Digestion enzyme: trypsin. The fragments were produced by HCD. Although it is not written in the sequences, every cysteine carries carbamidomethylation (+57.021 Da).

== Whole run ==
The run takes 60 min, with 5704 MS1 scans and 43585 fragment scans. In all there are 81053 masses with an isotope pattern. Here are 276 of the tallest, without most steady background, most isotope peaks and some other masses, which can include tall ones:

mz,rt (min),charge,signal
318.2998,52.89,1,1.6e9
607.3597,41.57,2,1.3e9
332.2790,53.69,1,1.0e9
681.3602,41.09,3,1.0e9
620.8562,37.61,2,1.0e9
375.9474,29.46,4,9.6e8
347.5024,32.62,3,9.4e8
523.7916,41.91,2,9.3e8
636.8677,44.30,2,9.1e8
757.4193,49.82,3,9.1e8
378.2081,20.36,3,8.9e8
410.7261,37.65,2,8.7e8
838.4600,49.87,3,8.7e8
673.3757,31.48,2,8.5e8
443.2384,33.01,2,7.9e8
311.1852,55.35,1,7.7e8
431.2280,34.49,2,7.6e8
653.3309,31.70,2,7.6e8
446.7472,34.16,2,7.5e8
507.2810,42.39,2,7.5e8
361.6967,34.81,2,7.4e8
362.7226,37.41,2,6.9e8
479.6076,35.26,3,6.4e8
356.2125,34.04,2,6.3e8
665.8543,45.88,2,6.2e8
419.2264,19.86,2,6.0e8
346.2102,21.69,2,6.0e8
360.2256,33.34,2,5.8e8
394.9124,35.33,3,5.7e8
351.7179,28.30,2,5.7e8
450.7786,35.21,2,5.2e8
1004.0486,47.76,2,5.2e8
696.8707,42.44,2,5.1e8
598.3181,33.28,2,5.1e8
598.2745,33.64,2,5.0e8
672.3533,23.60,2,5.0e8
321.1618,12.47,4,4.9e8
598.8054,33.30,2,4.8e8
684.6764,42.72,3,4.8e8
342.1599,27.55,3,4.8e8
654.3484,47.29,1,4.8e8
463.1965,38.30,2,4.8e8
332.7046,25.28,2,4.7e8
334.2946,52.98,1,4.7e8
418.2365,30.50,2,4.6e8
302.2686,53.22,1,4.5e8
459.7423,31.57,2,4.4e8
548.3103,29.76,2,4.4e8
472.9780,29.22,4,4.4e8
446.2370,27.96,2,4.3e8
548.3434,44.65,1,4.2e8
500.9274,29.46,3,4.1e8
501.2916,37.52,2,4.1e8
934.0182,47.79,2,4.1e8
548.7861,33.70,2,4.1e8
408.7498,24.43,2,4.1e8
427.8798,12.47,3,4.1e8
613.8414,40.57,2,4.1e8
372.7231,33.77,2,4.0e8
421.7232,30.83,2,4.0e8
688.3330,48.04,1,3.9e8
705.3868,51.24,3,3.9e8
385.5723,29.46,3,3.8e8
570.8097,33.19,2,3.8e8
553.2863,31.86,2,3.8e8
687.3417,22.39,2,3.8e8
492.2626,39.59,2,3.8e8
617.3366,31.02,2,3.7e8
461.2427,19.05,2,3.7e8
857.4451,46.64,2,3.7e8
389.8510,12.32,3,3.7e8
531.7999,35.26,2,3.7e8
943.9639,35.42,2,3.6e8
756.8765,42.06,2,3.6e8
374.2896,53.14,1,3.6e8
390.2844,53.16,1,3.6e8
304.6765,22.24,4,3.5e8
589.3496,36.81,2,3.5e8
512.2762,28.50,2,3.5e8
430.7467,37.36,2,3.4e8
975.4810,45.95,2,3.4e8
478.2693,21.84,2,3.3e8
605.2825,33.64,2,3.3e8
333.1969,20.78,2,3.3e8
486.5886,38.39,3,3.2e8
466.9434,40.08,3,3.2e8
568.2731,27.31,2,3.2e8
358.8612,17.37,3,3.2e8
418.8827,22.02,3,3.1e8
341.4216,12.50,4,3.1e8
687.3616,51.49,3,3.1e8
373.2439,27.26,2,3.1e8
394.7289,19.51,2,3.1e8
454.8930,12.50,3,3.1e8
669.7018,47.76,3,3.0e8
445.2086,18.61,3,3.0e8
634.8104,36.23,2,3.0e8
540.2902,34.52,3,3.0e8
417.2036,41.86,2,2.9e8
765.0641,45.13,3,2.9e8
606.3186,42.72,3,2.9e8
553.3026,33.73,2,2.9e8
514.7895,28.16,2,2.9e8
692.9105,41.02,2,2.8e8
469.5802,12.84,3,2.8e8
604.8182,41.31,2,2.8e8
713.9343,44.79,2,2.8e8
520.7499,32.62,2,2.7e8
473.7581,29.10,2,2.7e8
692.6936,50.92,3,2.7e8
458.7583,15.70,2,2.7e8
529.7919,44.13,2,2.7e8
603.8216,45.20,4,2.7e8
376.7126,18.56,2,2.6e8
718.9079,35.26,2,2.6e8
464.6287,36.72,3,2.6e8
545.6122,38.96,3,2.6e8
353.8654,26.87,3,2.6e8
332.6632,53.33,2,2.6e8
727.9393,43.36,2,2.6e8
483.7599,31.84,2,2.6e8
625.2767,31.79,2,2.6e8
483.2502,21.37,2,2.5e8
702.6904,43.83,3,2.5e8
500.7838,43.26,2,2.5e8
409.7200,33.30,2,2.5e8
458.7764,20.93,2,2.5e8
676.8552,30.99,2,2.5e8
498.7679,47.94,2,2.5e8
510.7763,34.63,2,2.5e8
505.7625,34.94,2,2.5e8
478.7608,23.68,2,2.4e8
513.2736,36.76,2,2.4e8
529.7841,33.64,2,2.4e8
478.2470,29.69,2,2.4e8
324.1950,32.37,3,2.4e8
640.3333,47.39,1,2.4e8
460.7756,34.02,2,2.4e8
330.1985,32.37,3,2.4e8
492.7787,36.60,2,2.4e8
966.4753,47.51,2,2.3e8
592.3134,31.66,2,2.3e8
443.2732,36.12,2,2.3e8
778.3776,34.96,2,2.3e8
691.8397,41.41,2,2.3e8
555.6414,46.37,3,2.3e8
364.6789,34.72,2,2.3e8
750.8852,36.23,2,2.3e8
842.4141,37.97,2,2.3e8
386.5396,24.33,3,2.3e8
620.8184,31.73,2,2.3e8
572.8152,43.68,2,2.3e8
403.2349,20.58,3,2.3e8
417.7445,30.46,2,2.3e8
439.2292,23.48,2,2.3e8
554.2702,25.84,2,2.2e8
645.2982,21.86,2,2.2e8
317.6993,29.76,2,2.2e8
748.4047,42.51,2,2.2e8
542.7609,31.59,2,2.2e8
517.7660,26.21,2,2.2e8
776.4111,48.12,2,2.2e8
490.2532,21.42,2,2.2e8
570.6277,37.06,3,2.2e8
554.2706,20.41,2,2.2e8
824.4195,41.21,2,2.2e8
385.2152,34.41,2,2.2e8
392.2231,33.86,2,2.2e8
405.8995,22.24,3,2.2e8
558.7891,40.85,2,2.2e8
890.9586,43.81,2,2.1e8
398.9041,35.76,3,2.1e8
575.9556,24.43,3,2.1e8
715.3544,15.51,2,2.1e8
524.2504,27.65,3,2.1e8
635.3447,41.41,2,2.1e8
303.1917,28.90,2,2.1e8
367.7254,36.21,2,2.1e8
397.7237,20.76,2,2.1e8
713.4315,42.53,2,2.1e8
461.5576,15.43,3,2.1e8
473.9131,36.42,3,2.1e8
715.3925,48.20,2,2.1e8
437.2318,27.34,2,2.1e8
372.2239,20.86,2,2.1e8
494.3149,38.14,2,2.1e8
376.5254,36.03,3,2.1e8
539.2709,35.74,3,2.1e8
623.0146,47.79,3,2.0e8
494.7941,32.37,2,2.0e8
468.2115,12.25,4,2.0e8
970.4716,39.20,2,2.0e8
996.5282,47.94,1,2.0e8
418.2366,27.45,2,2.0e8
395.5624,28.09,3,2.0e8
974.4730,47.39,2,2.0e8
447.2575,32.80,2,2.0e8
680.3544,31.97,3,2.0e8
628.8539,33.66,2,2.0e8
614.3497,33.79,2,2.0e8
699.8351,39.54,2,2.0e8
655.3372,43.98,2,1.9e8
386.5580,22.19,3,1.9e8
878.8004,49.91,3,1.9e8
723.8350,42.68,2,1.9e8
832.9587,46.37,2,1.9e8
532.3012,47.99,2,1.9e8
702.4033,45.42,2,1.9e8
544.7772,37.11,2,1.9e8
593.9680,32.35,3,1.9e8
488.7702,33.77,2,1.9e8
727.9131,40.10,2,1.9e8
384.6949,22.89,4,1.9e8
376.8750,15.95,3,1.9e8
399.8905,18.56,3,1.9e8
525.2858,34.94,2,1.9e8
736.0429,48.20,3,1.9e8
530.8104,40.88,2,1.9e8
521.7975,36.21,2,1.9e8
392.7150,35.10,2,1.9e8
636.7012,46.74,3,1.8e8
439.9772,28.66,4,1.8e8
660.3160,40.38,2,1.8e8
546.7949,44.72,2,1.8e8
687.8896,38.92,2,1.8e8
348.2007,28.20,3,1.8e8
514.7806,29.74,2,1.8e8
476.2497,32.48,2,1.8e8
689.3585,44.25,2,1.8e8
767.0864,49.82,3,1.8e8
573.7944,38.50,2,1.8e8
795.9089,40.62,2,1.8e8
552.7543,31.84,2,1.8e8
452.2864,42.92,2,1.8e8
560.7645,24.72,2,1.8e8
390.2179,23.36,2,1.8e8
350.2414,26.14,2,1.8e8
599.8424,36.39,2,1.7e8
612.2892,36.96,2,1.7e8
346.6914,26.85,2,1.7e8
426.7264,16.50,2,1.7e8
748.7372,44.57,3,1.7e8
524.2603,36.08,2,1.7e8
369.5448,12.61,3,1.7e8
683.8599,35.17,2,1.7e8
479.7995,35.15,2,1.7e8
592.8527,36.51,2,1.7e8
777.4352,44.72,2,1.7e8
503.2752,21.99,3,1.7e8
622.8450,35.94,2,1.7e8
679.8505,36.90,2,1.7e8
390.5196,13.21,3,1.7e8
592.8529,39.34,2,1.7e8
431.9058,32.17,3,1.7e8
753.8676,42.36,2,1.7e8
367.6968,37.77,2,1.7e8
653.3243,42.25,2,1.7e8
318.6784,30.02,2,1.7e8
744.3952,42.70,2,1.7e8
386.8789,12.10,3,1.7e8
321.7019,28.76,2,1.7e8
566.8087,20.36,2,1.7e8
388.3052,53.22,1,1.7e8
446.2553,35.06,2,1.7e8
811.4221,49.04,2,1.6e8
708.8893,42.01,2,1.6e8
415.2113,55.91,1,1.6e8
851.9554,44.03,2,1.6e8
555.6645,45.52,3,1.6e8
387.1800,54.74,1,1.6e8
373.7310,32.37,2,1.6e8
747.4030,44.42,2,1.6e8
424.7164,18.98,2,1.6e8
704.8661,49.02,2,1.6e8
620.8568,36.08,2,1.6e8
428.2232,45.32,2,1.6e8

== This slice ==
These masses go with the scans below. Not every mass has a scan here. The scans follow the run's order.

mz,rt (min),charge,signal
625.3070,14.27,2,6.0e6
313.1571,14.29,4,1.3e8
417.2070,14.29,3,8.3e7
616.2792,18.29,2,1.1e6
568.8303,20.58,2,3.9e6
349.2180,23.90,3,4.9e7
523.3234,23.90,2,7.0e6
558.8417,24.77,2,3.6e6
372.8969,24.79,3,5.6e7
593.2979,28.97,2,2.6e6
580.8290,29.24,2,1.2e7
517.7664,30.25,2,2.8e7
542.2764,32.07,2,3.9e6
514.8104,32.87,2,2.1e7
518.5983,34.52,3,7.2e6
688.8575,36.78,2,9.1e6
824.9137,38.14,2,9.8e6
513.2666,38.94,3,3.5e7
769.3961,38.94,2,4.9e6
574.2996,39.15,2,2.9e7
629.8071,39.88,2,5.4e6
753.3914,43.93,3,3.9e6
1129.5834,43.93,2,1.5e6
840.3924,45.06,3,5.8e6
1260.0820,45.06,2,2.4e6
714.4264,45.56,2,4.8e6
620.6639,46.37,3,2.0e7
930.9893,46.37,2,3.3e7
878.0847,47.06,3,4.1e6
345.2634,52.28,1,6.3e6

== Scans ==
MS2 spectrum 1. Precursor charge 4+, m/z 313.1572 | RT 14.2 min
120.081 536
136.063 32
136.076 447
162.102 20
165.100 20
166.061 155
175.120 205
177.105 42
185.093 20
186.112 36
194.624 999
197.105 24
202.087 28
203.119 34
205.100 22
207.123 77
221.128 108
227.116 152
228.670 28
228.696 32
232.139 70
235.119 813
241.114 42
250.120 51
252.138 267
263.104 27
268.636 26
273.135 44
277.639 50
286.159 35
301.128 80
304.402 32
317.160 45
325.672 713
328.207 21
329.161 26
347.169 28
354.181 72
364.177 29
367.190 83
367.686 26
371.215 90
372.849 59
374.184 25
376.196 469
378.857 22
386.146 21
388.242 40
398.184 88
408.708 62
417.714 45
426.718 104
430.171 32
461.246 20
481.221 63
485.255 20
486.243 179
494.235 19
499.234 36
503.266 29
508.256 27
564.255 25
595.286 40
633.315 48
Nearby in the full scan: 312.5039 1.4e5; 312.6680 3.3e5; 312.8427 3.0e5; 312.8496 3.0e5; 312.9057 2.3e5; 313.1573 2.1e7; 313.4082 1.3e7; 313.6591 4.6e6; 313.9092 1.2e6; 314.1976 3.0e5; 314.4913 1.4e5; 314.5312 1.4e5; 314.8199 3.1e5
Peak assignments: 175.120 y1, 388.242 y3, 194.624 y3^2, 503.266 y4, 252.138 y4^2, 325.672 y5^2, 376.196 y6^2, 426.718 y7^2, 508.256 y8^2, 235.119 b2, 398.184 b3, 499.234 b4, 250.120 b4^2, 371.215 y3-NH3, 186.112 y3-NH3^2, 485.255 y4-H2O, 486.243 y4-NH3, 633.315 y5-NH3, 317.160 y5-NH3^2, 367.190 y6-H2O^2, 367.686 y6-NH3^2, 417.714 y7-H2O^2, 481.221 b4-H2O, 241.114 b4-H2O^2, 207.123 a2, 263.104 int FD, 273.135 int HY-CO, 301.128 int HY, 120.081 Imm-F, 136.076 Imm-Y
Best hit: PHYTTFDGRR (99%)

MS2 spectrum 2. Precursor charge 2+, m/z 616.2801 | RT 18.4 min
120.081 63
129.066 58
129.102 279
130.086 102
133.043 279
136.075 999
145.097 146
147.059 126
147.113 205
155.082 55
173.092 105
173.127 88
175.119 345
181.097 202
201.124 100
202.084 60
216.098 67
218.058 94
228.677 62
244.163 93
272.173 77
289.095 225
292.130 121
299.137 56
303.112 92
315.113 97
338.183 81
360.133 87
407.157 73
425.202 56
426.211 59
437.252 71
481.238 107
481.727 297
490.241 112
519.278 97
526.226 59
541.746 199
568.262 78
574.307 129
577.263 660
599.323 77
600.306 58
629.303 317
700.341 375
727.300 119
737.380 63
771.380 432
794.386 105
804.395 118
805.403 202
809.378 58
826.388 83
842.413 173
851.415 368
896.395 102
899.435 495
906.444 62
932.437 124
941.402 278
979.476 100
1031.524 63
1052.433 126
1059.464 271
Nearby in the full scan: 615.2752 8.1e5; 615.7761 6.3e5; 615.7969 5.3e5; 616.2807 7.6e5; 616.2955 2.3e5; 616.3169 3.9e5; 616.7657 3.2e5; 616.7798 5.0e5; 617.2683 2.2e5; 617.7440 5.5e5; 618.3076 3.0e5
Peak assignments: 175.119 y1, 629.303 y5, 700.341 y6, 771.380 y7, 842.413 y8, 899.435 y9, 1059.464 y10, 173.092 b2, 155.082 b2-H2O, 315.113 b3-H2O, 145.097 a2, 289.095 int CGA, 292.130 int AGY, 360.133 int CGAA, 133.043 Imm-C(cam), 136.075 Imm-Y
Best hit: ATCGAAAGYYAR (99%)

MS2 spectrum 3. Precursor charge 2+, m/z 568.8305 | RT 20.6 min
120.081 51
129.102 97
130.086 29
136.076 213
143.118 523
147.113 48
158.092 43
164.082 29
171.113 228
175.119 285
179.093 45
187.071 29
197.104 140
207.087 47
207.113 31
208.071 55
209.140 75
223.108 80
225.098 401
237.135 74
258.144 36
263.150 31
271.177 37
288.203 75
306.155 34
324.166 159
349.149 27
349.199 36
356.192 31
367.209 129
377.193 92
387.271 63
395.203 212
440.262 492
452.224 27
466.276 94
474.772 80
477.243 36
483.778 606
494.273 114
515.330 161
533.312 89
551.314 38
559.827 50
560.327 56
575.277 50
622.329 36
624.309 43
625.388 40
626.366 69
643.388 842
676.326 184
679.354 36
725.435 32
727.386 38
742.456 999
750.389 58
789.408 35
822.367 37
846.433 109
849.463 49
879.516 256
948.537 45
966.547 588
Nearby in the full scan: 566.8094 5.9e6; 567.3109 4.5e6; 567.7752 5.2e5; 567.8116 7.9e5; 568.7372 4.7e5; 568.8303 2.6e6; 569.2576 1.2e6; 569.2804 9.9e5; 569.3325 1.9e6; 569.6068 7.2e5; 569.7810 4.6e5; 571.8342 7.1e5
Peak assignments: 175.119 y1, 288.203 y2, 387.271 y3, 515.330 y4, 643.388 y5, 742.456 y6, 879.516 y7, 440.262 y7^2, 966.547 y8, 483.778 y8^2, 533.312 y9^2, 171.113 b2, 258.144 b3, 395.203 b4, 494.273 b5, 622.329 b6, 750.389 b7, 849.463 b8, 158.092 y1-NH3, 271.177 y2-NH3, 626.366 y5-NH3, 725.435 y6-NH3, 948.537 y8-H2O, 474.772 y8-H2O^2, 377.193 b4-H2O, 143.118 a2, 367.209 a4, 466.276 a5, 559.827 p-H2O^2, 197.104 int SH-CO, 207.087 int SH-H2O, 209.140 int HV-CO, 225.098 int SH, 237.135 int HV, 306.155 int VSH-H2O, 324.166 int VSH, 356.192 int VQQ, 452.224 int SHVQ, 560.327 p-H2O^2 iso1
Best hit: AVSHVQQVLR (99%)

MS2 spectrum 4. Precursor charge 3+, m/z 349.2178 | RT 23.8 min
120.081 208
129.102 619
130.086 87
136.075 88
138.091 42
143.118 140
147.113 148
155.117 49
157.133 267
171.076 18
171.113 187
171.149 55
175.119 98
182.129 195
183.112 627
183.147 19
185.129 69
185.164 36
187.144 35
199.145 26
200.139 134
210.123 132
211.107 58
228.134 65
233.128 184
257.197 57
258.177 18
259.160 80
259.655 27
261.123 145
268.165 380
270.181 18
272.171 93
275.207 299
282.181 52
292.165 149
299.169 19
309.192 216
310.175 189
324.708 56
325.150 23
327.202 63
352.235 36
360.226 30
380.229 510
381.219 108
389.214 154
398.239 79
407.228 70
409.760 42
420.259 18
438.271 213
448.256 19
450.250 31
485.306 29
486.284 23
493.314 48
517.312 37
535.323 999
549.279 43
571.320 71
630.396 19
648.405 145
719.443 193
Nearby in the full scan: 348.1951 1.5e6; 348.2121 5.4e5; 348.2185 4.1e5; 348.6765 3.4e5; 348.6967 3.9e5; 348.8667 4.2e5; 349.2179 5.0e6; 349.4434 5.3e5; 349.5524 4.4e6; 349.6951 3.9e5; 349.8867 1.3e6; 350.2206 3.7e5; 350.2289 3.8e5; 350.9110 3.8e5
Peak assignments: 147.113 y1, 275.207 y2, 438.271 y3, 535.323 y4, 268.165 y4^2, 648.405 y5, 324.708 y5^2, 719.443 y6, 360.226 y6^2, 409.760 y7^2, 228.134 b2, 327.202 b3, 398.239 b4, 129.102 y1-H2O, 130.086 y1-NH3, 257.197 y2-H2O, 420.259 y3-H2O, 517.312 y4-H2O, 259.655 y4-NH3^2, 210.123 b2-H2O, 211.107 b2-NH3, 309.192 b3-H2O, 310.175 b3-NH3, 380.229 b4-H2O, 493.314 b5-H2O, 200.139 a2, 143.118 int VA-CO, 157.133 int AL-CO, 171.113 int VA, 171.149 int VV-CO, 185.129 int AL, 199.145 int VV, 233.128 int PY-CO, 261.123 int PY, 270.181 int VVA, 282.181 int ALP, 292.165 int YK, 389.214 int PYK, 136.075 Imm-Y
Best hit: QVVALPYKK (99%)

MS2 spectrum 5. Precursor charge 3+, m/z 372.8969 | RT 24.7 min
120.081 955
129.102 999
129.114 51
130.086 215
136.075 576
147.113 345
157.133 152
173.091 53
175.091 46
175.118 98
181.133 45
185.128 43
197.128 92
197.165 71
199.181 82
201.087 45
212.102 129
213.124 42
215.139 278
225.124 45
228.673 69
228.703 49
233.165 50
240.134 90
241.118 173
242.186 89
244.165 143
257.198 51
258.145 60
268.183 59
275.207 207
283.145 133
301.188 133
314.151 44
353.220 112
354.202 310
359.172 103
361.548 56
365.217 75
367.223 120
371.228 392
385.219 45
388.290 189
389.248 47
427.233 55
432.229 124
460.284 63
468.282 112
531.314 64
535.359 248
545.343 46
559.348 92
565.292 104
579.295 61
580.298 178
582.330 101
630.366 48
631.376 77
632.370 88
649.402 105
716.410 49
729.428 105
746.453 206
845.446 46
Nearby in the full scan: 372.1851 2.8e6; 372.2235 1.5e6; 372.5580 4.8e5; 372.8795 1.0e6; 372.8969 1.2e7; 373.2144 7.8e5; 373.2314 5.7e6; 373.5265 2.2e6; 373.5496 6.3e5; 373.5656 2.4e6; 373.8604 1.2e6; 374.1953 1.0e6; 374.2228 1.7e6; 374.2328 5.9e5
Peak assignments: 147.113 y1, 275.207 y2, 388.290 y3, 535.359 y4, 268.183 y4^2, 649.402 y5, 746.453 y6, 258.145 b2, 371.228 b3, 468.282 b4, 129.102 y1-H2O, 130.086 y1-NH3, 257.198 y2-H2O, 632.370 y5-NH3, 729.428 y6-NH3, 365.217 y6-NH3^2, 240.134 b2-H2O, 241.118 b2-NH3, 353.220 b3-H2O, 354.202 b3-NH3, 565.292 b5-NH3, 367.223 p-NH3^3, 212.102 int PN, 242.186 int LK, 359.172 int PNF, 120.081 Imm-F
Best hit: KELPNFLKK (99%)

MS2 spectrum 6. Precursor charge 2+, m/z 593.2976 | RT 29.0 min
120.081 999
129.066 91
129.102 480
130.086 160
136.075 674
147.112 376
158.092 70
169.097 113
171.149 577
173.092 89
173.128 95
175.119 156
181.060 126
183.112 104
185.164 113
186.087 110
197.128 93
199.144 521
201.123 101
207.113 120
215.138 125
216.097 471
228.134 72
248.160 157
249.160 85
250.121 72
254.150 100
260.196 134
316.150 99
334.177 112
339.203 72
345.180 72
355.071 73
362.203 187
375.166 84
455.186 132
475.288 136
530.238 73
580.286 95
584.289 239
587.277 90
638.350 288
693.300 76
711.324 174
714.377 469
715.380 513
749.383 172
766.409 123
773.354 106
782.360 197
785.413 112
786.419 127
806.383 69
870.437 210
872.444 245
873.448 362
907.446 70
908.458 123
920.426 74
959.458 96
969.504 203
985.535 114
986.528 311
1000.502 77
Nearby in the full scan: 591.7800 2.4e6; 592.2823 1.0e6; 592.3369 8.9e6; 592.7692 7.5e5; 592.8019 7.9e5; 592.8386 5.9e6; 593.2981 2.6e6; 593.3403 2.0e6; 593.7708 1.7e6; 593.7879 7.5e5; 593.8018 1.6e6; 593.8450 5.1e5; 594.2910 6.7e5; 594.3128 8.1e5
Peak assignments: 147.112 y1, 248.160 y2, 362.203 y3, 475.288 y4, 638.350 y5, 766.409 y6, 1000.502 y8, 186.087 b2, 129.102 y1-H2O, 130.086 y1-NH3, 345.180 y3-NH3, 749.383 y6-NH3, 530.238 b5-H2O, 693.300 b6-H2O, 806.383 b7-H2O, 920.426 b8-H2O, 158.092 a2, 584.289 p-H2O^2, 120.081 Imm-F, 136.075 Imm-Y
Best hit: QGSFQYLNTK (99%)

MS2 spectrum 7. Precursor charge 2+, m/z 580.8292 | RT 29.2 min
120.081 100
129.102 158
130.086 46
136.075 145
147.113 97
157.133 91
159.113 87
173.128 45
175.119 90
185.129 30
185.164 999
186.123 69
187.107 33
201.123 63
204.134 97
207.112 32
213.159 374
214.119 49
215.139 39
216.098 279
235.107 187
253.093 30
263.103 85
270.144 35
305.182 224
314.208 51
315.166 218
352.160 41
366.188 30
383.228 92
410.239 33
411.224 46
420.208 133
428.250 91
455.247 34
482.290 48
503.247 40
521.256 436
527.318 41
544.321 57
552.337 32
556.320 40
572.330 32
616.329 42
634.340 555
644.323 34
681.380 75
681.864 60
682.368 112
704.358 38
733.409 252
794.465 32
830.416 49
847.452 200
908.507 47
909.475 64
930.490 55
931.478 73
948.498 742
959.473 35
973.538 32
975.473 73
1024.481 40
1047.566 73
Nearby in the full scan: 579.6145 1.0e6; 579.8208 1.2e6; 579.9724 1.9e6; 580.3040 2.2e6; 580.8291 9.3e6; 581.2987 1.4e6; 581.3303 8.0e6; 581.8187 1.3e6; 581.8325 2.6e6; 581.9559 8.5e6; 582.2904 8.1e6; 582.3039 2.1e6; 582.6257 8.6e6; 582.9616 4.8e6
Peak assignments: 147.113 y1, 204.134 y2, 305.182 y3, 420.208 y4, 521.256 y5, 634.340 y6, 733.409 y7, 847.452 y8, 948.498 y9, 1047.566 y10, 213.159 b2, 314.208 b3, 428.250 b4, 527.318 b5, 129.102 y1-H2O, 130.086 y1-NH3, 186.123 y2-H2O, 187.107 y2-NH3, 503.247 y5-H2O, 616.329 y6-H2O, 930.490 y9-H2O, 931.478 y9-NH3, 410.239 b4-H2O, 411.224 b4-NH3, 185.164 a2, 173.128 int VT-CO, 201.123 int VT, 214.119 int NV, 215.139 int IT, 216.098 int TN, 315.166 int VTN
Best hit: LVTNVITDTGK (99%)

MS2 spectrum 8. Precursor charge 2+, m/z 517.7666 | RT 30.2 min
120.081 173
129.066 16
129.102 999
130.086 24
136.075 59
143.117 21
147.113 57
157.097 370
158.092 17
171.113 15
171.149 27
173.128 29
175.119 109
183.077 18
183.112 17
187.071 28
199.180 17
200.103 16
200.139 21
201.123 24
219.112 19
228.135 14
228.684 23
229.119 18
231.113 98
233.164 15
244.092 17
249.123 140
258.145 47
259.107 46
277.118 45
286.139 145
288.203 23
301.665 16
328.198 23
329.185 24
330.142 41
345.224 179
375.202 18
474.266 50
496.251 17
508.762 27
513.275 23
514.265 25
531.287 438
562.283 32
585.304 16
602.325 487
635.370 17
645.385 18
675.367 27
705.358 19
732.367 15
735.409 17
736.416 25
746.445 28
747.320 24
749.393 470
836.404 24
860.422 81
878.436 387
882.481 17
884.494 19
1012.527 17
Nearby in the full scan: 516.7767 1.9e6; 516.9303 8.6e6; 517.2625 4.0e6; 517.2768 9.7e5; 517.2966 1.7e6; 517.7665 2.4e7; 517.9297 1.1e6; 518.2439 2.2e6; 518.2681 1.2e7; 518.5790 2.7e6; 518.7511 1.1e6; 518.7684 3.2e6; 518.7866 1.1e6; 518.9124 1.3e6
Peak assignments: 175.119 y1, 288.203 y2, 345.224 y3, 474.266 y4, 531.287 y5, 602.325 y6, 301.665 y6^2, 749.393 y7, 375.202 y7^2, 878.436 y8, 157.097 b2, 286.139 b3, 158.092 y1-NH3, 328.198 y3-NH3, 513.275 y5-H2O, 514.265 y5-NH3, 585.304 y6-NH3, 732.367 y7-NH3, 129.102 a2, 258.145 a3, 508.762 p-H2O^2, 129.066 int AG, 143.117 int GI-CO, 171.113 int GI, 187.071 int GE, 201.123 int VE-CO, 219.112 int FA, 229.119 int VE, 244.092 int GEG, 249.123 int EF-CO, 259.107 int EF-H2O, 277.118 int EF, 120.081 Imm-F
Best hit: GVEFAGEGIR (99%)

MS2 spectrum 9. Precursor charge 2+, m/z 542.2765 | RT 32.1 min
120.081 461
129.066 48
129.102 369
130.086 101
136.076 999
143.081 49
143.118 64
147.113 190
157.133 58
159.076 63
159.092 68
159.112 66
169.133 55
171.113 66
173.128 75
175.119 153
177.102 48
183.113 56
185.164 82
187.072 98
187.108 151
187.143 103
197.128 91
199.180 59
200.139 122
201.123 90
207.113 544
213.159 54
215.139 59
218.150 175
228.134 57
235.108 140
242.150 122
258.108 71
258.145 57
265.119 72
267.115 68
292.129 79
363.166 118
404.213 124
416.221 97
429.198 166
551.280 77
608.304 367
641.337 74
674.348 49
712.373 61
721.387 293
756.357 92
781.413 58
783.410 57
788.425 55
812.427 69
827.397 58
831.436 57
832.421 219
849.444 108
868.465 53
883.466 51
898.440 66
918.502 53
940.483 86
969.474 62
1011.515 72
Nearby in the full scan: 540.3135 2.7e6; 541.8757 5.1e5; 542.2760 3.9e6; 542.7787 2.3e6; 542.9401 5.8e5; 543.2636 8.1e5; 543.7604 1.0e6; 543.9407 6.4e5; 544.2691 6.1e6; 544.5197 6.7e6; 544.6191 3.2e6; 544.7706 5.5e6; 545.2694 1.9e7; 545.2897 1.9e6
Peak assignments: 147.113 y1, 218.150 y2, 404.213 y4, 551.280 y5, 608.304 y6, 721.387 y7, 849.444 y8, 235.108 b2, 363.166 b3, 129.102 y1-H2O, 130.086 y1-NH3, 200.139 y2-H2O, 201.123 y2-NH3, 831.436 y8-H2O, 832.421 y8-NH3, 416.221 y8-H2O^2, 207.113 a2, 143.118 int LG-CO, 159.076 int GE-CO, 171.113 int LG, 187.072 int GE, 242.150 int QL, 258.108 int GEA, 292.129 int YQ, 120.081 Imm-F, 136.076 Imm-Y
Best hit: AYQLGFGEAK (99%)

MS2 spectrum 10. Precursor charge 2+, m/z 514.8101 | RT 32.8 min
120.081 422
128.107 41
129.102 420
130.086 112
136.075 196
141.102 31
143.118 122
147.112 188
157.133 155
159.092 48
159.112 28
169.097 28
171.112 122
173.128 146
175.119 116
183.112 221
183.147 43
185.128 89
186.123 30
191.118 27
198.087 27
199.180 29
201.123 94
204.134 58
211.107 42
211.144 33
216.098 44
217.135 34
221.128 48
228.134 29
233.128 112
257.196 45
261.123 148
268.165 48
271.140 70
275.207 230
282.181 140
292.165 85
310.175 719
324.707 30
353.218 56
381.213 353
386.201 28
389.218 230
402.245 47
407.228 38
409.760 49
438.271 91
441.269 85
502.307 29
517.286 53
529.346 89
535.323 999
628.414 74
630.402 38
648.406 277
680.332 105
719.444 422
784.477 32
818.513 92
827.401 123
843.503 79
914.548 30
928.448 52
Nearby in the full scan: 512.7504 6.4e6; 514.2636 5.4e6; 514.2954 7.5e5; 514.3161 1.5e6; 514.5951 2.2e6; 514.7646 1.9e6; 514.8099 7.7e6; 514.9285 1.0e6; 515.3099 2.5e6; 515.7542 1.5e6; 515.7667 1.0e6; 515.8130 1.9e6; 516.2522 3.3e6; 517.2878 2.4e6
Compared with scan 4, the neutral mass is about 17.03 Da lighter. Shared peaks include that scan's y2, y3, y4, y4^2, y5, y5^2, y6 and y7^2. Shifted by that mass: that scan's b2 to 211.107, b3 to 310.175, b4 to 381.213.
Peak assignments: 147.112 y1, 275.207 y2, 438.271 y3, 535.323 y4, 268.165 y4^2, 648.406 y5, 324.707 y5^2, 719.444 y6, 818.513 y7, 409.760 y7^2, 211.107 b2, 310.175 b3, 381.213 b4, 129.102 y1-H2O, 130.086 y1-NH3, 257.196 y2-H2O, 292.165 b3-H2O, 183.112 a2, 282.181 a3, 353.218 a4, 143.118 int VA-CO, 157.133 int AL-CO, 171.112 int VA, 185.128 int AL, 211.144 int LP, 233.128 int PY-CO, 261.123 int PY, 389.218 int PYK, 136.075 Imm-Y
Best hit: [Gln->pyro-Glu]-QVVALPYKK (99%)

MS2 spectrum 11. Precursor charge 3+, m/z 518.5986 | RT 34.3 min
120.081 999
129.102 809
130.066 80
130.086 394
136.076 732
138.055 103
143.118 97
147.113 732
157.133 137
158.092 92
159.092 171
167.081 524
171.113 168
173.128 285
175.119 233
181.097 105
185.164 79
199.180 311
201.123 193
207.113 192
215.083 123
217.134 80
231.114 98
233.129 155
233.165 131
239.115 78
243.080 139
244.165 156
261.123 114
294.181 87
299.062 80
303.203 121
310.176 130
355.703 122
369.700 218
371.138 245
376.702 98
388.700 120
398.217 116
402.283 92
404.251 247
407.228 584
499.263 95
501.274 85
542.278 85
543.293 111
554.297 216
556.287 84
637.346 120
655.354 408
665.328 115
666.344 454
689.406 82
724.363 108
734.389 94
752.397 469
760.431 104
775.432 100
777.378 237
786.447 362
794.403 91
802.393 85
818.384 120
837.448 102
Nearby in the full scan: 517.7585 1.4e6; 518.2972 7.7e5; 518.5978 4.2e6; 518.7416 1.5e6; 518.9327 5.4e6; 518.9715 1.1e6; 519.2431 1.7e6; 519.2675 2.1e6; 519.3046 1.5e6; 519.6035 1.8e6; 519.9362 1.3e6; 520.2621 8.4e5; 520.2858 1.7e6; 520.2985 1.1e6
Peak assignments: 147.113 y1, 310.176 y2, 407.228 y3, 554.297 y4, 752.397 y6, 376.702 y6^2, 398.217 b3, 499.263 b4, 655.354 b6, 802.393 b7, 129.102 y1-H2O, 130.086 y1-NH3, 734.389 y6-H2O, 637.346 b6-H2O, 233.165 a2, 173.128 int TV-CO, 201.123 int TV, 233.129 int PY-CO, 239.115 int HT, 261.123 int PY, 120.081 Imm-F, 136.076 Imm-Y
Best hit: LFHTVGM[Oxidation]PTFPYK (99%)

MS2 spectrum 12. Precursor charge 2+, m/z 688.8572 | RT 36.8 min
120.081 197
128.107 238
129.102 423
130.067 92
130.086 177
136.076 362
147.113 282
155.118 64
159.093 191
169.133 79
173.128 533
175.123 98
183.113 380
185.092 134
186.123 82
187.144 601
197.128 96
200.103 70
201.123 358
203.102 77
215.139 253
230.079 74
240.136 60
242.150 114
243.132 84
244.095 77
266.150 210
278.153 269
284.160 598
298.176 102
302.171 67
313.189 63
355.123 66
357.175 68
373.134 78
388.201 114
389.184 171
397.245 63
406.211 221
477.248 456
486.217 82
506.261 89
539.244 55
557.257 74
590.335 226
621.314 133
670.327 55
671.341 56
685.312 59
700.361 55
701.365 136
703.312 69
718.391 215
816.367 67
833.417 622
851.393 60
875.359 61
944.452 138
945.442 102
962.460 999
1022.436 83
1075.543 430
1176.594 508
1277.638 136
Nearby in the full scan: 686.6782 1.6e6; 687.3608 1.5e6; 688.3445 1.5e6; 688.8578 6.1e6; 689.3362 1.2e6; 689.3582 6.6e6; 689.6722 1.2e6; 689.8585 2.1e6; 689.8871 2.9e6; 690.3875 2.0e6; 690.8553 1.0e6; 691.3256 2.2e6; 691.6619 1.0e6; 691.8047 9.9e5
Peak assignments: 147.113 y1, 278.153 y2, 406.211 y3, 477.248 y4, 590.335 y5, 718.391 y6, 833.417 y7, 962.460 y8, 1075.543 y9, 1176.594 y10, 1277.638 y11, 201.123 b2, 302.171 b3, 129.102 y1-H2O, 130.086 y1-NH3, 388.201 y3-H2O, 389.184 y3-NH3, 701.365 y6-NH3, 944.452 y8-H2O, 945.442 y8-NH3, 183.113 b2-H2O, 284.160 b3-H2O, 397.245 b4-H2O, 173.128 a2, 185.092 int TT-H2O, 187.144 int TL-CO, 197.128 int TL-H2O, 200.103 int AQ, 203.102 int TT, 215.139 int TL, 242.150 int QL, 243.132 int LE, 244.095 int DQ, 313.189 int QLA, 355.123 int EDQ-H2O, 357.175 int DQL, 373.134 int EDQ, 486.217 int LEDQ
Best hit: VTTLEDQLAQMK (99%)

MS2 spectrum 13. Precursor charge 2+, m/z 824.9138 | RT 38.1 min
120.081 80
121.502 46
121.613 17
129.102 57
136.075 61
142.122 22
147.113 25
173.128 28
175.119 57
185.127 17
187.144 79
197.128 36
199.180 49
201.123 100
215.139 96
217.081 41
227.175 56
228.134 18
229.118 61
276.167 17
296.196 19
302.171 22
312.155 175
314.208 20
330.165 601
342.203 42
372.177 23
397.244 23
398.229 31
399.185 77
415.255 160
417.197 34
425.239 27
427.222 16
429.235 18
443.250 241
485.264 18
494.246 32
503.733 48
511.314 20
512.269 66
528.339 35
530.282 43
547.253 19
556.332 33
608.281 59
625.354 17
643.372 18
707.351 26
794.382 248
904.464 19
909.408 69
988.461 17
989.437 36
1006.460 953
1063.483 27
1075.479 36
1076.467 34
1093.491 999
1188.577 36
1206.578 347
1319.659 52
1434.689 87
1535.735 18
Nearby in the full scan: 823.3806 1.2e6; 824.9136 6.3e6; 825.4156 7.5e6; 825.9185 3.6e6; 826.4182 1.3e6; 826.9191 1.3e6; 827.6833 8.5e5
Peak assignments: 175.119 y1, 276.167 y2, 608.281 y5, 707.351 y6, 794.382 y7, 909.408 y8, 1006.460 y9, 503.733 y9^2, 1093.491 y10, 547.253 y10^2, 1206.578 y11, 1319.659 y12, 1434.689 y13, 1535.735 y14, 215.139 b2, 330.165 b3, 443.250 b4, 556.332 b5, 989.437 y9-NH3, 1075.479 y10-H2O, 1076.467 y10-NH3, 197.128 b2-H2O, 312.155 b3-H2O, 425.239 b4-H2O, 625.354 b6-H2O, 187.144 a2, 302.171 a3, 415.255 a4, 528.339 a5, 173.128 int LS-CO, 199.180 int LL-CO, 201.123 int LS, 217.081 int TD, 227.175 int LL, 229.118 int DL, 296.196 int LLS-H2O, 314.208 int LLS, 342.203 int DLL, 399.185 int PDSV, 429.235 int DLLS
Best hit: ITDLLSPDSVNSMTR (99%)

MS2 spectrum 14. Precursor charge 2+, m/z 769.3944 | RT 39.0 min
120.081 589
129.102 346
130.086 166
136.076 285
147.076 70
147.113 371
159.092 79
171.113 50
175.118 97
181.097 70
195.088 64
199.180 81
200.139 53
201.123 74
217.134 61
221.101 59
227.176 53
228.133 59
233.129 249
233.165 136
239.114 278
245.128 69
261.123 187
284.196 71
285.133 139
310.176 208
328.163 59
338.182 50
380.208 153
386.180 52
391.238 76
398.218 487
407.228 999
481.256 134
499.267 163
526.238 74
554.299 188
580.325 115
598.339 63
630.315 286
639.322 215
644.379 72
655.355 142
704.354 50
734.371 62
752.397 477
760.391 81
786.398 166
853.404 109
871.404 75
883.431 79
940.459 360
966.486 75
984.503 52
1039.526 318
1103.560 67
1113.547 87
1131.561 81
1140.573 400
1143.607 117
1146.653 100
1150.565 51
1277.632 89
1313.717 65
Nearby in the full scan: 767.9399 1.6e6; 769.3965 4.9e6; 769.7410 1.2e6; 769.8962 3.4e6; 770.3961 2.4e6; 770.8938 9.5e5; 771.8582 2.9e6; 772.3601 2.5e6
Compared with scan 11, this peptide measures about 16.00 Da lighter. The peaks in common include scan 11's b3, b4, b6, y1, y2, y3, y4 and y6. Moved by the same mass: scan 11's b7 to 786.398.
Peak assignments: 147.113 y1, 310.176 y2, 407.228 y3, 554.299 y4, 752.397 y6, 883.431 y7, 940.459 y8, 1039.526 y9, 1140.573 y10, 1277.632 y11, 639.322 y11^2, 398.218 b3, 499.267 b4, 598.339 b5, 655.355 b6, 786.398 b7, 984.503 b9, 1131.561 b10, 129.102 y1-H2O, 130.086 y1-NH3, 630.315 y11-H2O^2, 380.208 b3-H2O, 481.256 b4-H2O, 580.325 b5-H2O, 966.486 b9-H2O, 1113.547 b10-H2O, 233.165 a2, 760.391 p-H2O^2, 201.123 int TV, 217.134 int FP-CO, 221.101 int HT-H2O, 233.129 int PY-CO, 239.114 int HT, 245.128 int FP, 261.123 int PY, 285.133 int FH, 338.182 int HTV, 386.180 int FHT, 120.081 Imm-F, 136.076 Imm-Y
Best hit: LFHTVGMPTFPYK (99%)

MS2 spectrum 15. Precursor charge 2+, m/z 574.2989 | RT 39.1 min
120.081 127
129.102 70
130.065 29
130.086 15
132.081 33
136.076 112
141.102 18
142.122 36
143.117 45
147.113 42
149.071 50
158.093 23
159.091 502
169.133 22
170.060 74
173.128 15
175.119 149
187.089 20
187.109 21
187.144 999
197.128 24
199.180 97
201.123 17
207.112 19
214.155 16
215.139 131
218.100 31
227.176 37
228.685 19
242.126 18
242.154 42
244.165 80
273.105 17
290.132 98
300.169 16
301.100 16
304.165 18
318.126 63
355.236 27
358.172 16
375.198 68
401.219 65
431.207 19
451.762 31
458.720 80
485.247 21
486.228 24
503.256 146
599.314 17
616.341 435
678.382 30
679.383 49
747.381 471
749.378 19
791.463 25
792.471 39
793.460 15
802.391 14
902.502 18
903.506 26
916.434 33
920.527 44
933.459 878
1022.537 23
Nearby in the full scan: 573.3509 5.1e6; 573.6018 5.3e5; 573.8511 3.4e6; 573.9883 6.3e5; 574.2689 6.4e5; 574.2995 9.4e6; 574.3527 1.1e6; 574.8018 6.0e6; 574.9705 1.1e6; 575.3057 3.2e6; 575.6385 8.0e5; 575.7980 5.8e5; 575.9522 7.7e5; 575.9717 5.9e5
Peak assignments: 175.119 y1, 304.165 y2, 375.198 y3, 503.256 y4, 616.341 y5, 747.381 y6, 933.459 y7, 215.139 b2, 401.219 b3, 158.093 y1-NH3, 358.172 y3-NH3, 485.247 y4-H2O, 486.228 y4-NH3, 599.314 y5-NH3, 916.434 y7-NH3, 458.720 y7-NH3^2, 197.128 b2-H2O, 187.144 a2, 290.132 int WM-CO, 300.169 int IW, 318.126 int WM, 431.207 int IWM, 159.091 Imm-W
Best hit: TIWMLQAER (99%)

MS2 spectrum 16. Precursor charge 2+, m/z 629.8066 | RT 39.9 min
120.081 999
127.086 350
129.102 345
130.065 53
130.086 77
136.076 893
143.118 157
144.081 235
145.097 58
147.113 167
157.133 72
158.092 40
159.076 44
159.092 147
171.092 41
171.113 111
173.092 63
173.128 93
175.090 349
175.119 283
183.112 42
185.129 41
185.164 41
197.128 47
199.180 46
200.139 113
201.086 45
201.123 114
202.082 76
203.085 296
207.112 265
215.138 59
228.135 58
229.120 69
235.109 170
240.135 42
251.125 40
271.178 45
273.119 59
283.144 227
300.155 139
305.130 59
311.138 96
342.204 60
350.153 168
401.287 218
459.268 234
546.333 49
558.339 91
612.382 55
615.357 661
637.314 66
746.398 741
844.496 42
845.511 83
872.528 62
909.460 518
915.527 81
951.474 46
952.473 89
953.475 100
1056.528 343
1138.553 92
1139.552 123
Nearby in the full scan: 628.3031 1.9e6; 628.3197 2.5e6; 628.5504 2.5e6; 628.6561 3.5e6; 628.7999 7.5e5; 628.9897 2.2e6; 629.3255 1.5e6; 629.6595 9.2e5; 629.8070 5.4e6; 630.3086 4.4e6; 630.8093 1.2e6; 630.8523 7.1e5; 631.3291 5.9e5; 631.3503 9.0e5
Peak assignments: 175.119 y1, 459.268 y5, 558.339 y6, 615.357 y7, 746.398 y8, 909.460 y9, 1056.528 y10, 203.085 b2, 350.153 b3, 158.092 y1-NH3, 271.178 y2-NH3, 175.090 a2, 143.118 int GI-CO, 171.113 int GI, 228.135 int GGI, 283.144 int FY-CO, 311.138 int FY, 120.081 Imm-F, 136.076 Imm-Y
Best hit: AMFYMGVGGGIR (99%)

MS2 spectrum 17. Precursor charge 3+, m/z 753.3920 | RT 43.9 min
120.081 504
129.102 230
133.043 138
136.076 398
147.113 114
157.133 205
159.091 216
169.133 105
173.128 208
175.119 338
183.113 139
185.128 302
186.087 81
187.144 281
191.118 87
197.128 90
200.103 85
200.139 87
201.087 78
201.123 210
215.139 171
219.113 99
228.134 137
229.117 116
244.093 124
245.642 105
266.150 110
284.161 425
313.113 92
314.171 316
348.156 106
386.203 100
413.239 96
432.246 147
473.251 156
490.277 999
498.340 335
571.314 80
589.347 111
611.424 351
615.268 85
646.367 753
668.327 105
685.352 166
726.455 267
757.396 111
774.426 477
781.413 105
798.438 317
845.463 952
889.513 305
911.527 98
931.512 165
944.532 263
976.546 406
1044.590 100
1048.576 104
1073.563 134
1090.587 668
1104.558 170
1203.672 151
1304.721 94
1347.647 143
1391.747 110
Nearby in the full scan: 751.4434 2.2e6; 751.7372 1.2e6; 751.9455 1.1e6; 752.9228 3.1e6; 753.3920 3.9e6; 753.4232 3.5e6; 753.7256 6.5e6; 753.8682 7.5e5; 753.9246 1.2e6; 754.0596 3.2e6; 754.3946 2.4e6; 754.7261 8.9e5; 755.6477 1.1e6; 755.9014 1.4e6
Peak assignments: 175.119 y1, 490.277 y4, 245.642 y4^2, 589.347 y5, 646.367 y6, 774.426 y7, 845.463 y8, 944.532 y9, 1104.558 y10, 1347.647 y12, 185.128 b2, 314.171 b3, 413.239 b4, 685.352 b7, 798.438 b8, 911.527 b9, 473.251 y4-NH3, 757.396 y7-NH3, 668.327 b7-NH3, 781.413 b8-NH3, 157.133 a2, 169.133 int VP-CO, 186.087 int NA, 191.118 int FA-CO, 197.128 int VP, 200.103 int AQ, 201.087 int AE, 201.123 int EV-CO, 219.113 int FA, 229.117 int EV, 244.093 int DQ, 386.203 int SNAI, 120.081 Imm-F, 133.043 Imm-C(cam)
Best hit: LAEVSNAIIDQCVAQGVPFAR (99%)

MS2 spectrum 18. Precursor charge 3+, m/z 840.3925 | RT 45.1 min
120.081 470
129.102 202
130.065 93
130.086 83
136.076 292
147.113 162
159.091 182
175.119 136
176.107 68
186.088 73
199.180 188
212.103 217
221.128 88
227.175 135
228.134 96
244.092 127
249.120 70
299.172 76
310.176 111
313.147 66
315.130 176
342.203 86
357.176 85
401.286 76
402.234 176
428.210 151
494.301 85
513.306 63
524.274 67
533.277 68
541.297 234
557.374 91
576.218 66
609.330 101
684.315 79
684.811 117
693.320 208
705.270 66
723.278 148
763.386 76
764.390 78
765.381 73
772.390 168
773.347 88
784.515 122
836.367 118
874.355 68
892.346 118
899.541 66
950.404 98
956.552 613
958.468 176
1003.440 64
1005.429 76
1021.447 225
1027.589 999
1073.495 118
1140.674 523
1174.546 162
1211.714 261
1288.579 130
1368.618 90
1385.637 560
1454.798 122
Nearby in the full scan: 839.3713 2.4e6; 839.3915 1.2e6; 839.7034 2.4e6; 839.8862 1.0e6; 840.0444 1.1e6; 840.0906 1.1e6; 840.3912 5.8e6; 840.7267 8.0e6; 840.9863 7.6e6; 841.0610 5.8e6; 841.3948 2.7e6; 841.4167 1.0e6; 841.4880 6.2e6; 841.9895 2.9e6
Peak assignments: 147.113 y1, 310.176 y2, 494.301 y4, 609.330 y5, 772.390 y6, 958.468 y7, 1073.495 y8, 1174.546 y9, 1288.579 y10, 1385.637 y11, 693.320 y11^2, 249.120 b2, 723.278 b6, 836.367 b7, 950.404 b8, 1021.447 b9, 129.102 y1-H2O, 130.086 y1-NH3, 1368.618 y11-NH3, 684.315 y11-H2O^2, 684.811 y11-NH3^2, 705.270 b6-H2O, 1003.440 b9-H2O, 221.128 a2, 186.088 int NA, 212.103 int PN, 228.134 int IN, 299.172 int INA, 357.176 int EIN, 120.081 Imm-F, 136.076 Imm-Y, 159.091 Imm-W
Best hit: FTSEEEINALPNTDWYDLAYK (99%)

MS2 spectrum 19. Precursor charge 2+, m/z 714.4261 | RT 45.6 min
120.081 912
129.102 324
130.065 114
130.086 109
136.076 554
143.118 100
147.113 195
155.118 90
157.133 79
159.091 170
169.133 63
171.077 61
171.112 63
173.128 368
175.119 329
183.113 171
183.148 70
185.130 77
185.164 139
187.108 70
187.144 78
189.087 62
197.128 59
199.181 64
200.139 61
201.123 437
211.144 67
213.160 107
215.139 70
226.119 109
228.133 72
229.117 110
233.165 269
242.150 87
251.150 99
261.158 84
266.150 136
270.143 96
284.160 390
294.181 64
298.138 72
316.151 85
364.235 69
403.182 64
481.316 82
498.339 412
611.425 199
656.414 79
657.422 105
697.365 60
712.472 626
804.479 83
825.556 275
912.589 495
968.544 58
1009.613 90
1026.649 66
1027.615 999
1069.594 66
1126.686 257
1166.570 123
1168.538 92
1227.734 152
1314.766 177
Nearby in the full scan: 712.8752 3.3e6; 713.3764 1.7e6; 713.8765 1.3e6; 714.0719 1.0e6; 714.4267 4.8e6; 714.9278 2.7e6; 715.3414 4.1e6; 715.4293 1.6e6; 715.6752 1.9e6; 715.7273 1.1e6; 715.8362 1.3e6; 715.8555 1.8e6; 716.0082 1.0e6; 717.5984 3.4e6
Peak assignments: 175.119 y1, 498.339 y4, 611.425 y5, 712.472 y6, 825.556 y7, 912.589 y8, 1027.615 y9, 1126.686 y10, 1227.734 y11, 1314.766 y12, 201.123 b2, 481.316 y4-NH3, 1009.613 y9-H2O, 183.113 b2-H2O, 284.160 b3-H2O, 173.128 a2, 171.077 int ST-H2O, 183.148 int LP-CO, 187.144 int LT-CO, 189.087 int ST, 197.128 int LT-H2O, 211.144 int LP, 215.139 int LT, 298.138 int TVN[Deamidated]-H2O, 316.151 int TVN[Deamidated], 403.182 int STVN[Deamidated]
Best hit: ISTVN[Deamidated]SLTLPILR (99%)

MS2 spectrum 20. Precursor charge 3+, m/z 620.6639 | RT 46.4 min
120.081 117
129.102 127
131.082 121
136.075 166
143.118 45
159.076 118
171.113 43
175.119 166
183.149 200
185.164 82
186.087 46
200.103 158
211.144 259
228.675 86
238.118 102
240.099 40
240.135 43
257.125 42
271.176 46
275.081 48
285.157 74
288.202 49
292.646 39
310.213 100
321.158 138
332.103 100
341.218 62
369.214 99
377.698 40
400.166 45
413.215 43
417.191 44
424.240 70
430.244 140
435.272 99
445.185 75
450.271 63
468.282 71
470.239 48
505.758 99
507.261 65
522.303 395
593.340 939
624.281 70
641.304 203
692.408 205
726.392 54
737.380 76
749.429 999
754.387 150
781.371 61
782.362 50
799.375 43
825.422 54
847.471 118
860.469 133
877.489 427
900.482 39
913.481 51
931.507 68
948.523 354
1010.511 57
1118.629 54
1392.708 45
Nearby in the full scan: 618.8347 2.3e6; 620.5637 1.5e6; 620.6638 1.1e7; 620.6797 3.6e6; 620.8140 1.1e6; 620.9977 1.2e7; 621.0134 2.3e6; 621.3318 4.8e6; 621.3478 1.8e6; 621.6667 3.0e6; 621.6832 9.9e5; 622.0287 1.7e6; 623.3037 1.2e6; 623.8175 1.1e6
Peak assignments: 175.119 y1, 288.202 y2, 435.272 y3, 522.303 y4, 593.340 y5, 692.408 y6, 749.429 y7, 877.489 y8, 948.523 y9, 1118.629 y11, 1392.708 y13, 159.076 b2, 369.214 b4, 468.282 b5, 799.375 b8, 271.176 y2-NH3, 860.469 y8-NH3, 430.244 y8-H2O^2, 931.507 y9-NH3, 737.380 y14-H2O^2, 238.118 b3-H2O, 450.271 b5-H2O, 781.371 b8-H2O, 131.082 a2, 341.218 a4, 143.118 int GL-CO, 171.113 int GL, 183.149 int PL-CO, 186.087 int QG, 200.103 int AQ, 211.144 int PL, 257.125 int AQG, 275.081 int CN, 285.157 int NGL, 310.213 int PLV, 332.103 int CNG, 445.185 int CNGL, 470.239 int PLVC, 641.304 int PLVCNG, 120.081 Imm-F
Best hit: GTPLVCNGLAQGVASFLR (99%)

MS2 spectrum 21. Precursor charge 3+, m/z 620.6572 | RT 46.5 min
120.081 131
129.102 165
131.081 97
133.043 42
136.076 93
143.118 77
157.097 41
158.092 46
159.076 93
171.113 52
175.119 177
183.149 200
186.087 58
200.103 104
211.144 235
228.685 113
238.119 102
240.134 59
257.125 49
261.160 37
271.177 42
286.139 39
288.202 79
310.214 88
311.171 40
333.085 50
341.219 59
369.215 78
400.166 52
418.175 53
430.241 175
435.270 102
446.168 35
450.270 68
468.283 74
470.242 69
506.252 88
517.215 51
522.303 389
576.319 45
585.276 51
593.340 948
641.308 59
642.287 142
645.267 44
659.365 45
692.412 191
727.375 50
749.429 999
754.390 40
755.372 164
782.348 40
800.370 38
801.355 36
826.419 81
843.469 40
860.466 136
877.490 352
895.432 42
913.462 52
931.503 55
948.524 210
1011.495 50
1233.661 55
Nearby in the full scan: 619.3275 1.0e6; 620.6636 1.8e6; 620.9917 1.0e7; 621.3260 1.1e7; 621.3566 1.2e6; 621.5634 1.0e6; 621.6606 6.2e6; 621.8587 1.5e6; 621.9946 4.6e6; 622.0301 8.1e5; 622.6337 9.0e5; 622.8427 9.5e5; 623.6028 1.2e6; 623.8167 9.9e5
The same precursor as scan 20 and at about the same time. The peaks in common include scan 20's y2, y3, y4, y5, y6, y7, y8 and y9.
Peak assignments: 175.119 y1, 288.202 y2, 435.270 y3, 522.303 y4, 593.340 y5, 692.412 y6, 749.429 y7, 877.490 y8, 948.524 y9, 159.076 b2, 369.215 b4, 468.283 b5, 158.092 y1-NH3, 271.177 y2-NH3, 576.319 y5-NH3, 860.466 y8-NH3, 430.241 y8-H2O^2, 931.503 y9-NH3, 238.119 b3-H2O, 450.270 b5-H2O, 782.348 b8-NH3, 895.432 b9-NH3, 131.081 a2, 341.219 a4, 129.102 int GV-CO, 143.118 int GL-CO, 157.097 int GV, 171.113 int GL, 183.149 int PL-CO, 186.087 int QG, 200.103 int AQ, 211.144 int PL, 257.125 int AQG, 261.160 int FL, 310.214 int PLV, 470.242 int PLVC, 641.308 int PLVCNG, 120.081 Imm-F, 133.043 Imm-C(cam)
Best hit: GTPLVCNGLAQGVASFLR (90%)

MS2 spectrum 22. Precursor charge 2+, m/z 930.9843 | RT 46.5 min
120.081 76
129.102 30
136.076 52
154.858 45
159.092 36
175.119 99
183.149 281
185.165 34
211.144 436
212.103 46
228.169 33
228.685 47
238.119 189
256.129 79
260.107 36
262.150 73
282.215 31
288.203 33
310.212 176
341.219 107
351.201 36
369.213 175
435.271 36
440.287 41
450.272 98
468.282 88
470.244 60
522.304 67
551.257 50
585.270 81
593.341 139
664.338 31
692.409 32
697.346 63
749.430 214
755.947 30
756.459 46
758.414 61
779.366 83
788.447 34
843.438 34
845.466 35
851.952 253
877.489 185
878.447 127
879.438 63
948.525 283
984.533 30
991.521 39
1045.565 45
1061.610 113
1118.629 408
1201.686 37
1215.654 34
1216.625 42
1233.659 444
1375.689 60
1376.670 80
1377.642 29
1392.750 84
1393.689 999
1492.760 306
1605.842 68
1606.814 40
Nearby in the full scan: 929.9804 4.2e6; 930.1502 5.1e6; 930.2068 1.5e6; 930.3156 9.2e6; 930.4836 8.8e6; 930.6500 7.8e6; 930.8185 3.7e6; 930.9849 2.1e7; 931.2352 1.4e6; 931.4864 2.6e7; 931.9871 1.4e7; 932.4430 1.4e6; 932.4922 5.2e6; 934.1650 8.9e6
Against scan 20, this peptide measures about 0.98 Da heavier. The peaks in common include scan 20's y3, y4, y5, y6, y7, y8, y9 and y11. Moved by the same mass: scan 20's y13 to 1393.689.
Peak assignments: 175.119 y1, 288.203 y2, 435.271 y3, 522.304 y4, 593.341 y5, 692.409 y6, 749.430 y7, 877.489 y8, 948.525 y9, 1061.610 y10, 1118.629 y11, 1233.659 y12, 1393.689 y13, 697.346 y13^2, 1492.760 y14, 1605.842 y15, 851.952 y16^2, 256.129 b3, 369.213 b4, 468.282 b5, 1215.654 y12-H2O, 1216.625 y12-NH3, 1375.689 y13-H2O, 1376.670 y13-NH3, 843.438 y16-NH3^2, 238.119 b3-H2O, 351.201 b4-H2O, 450.272 b5-H2O, 341.219 a4, 440.287 a5, 183.149 int PL-CO, 211.144 int PL, 260.107 int VC, 310.212 int PLV, 470.244 int PLVC, 585.270 int PLVCN[Deamidated], 120.081 Imm-F
Best hit: GTPLVCN[Deamidated]GLAQGVASFLR (99%)

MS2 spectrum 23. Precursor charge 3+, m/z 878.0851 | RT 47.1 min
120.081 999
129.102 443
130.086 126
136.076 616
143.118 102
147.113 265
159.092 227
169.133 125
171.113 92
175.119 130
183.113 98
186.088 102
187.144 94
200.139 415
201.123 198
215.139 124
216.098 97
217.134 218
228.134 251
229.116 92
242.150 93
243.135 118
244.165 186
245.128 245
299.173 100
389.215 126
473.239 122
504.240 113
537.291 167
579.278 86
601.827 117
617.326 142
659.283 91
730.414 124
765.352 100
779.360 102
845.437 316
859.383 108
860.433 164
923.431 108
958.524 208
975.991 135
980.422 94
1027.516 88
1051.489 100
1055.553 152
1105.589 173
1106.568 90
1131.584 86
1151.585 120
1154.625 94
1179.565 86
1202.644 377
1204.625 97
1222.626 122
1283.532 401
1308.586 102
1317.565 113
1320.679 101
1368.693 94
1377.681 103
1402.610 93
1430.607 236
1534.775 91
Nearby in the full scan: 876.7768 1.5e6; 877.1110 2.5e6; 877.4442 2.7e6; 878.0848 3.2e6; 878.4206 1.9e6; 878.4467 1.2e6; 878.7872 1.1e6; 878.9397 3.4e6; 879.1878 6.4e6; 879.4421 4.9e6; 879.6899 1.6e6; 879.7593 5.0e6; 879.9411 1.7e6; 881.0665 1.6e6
Peak assignments: 147.113 y1, 389.215 y4, 504.240 y5, 617.326 y6, 730.414 y7, 845.437 y8, 958.524 y9, 1105.589 y10, 1202.644 y11, 601.827 y11^2, 229.116 b2, 980.422 b8, 1283.532 b11, 1430.607 b12, 129.102 y1-H2O, 130.086 y1-NH3, 201.123 a2, 1402.610 a12, 186.088 int GQ, 217.134 int FP-CO, 245.128 int FP, 473.239 int PFID, 120.081 Imm-F, 136.076 Imm-Y
Best hit: LDDTRYTDSSEFPFIDILDGGQK (99%)

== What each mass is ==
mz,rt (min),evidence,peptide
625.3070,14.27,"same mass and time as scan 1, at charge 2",PHYTTFDGRR
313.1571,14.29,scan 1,PHYTTFDGRR
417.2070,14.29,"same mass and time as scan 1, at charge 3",PHYTTFDGRR
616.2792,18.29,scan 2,ATCGAAAGYYAR
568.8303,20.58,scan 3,AVSHVQQVLR
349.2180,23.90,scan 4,QVVALPYKK
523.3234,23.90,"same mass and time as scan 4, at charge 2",QVVALPYKK
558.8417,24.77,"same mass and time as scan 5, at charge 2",KELPNFLKK
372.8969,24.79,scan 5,KELPNFLKK
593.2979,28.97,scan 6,QGSFQYLNTK
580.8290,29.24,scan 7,LVTNVITDTGK
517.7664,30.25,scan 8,GVEFAGEGIR
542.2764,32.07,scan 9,AYQLGFGEAK
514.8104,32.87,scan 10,[Gln->pyro-Glu]-QVVALPYKK
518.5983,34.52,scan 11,LFHTVGM[Oxidation]PTFPYK
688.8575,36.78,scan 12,VTTLEDQLAQMK
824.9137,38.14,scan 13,ITDLLSPDSVNSMTR
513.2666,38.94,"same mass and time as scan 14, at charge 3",LFHTVGMPTFPYK
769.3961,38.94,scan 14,LFHTVGMPTFPYK
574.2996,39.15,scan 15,TIWMLQAER
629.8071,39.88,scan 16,AMFYMGVGGGIR
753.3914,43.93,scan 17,LAEVSNAIIDQCVAQGVPFAR
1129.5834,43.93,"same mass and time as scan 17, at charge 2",LAEVSNAIIDQCVAQGVPFAR
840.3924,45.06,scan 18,FTSEEEINALPNTDWYDLAYK
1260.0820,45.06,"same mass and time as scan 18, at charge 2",FTSEEEINALPNTDWYDLAYK
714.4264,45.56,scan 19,ISTVN[Deamidated]SLTLPILR
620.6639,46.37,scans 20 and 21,GTPLVCNGLAQGVASFLR
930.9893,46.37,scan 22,GTPLVCN[Deamidated]GLAQGVASFLR
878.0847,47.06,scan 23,LDDTRYTDSSEFPFIDILDGGQK
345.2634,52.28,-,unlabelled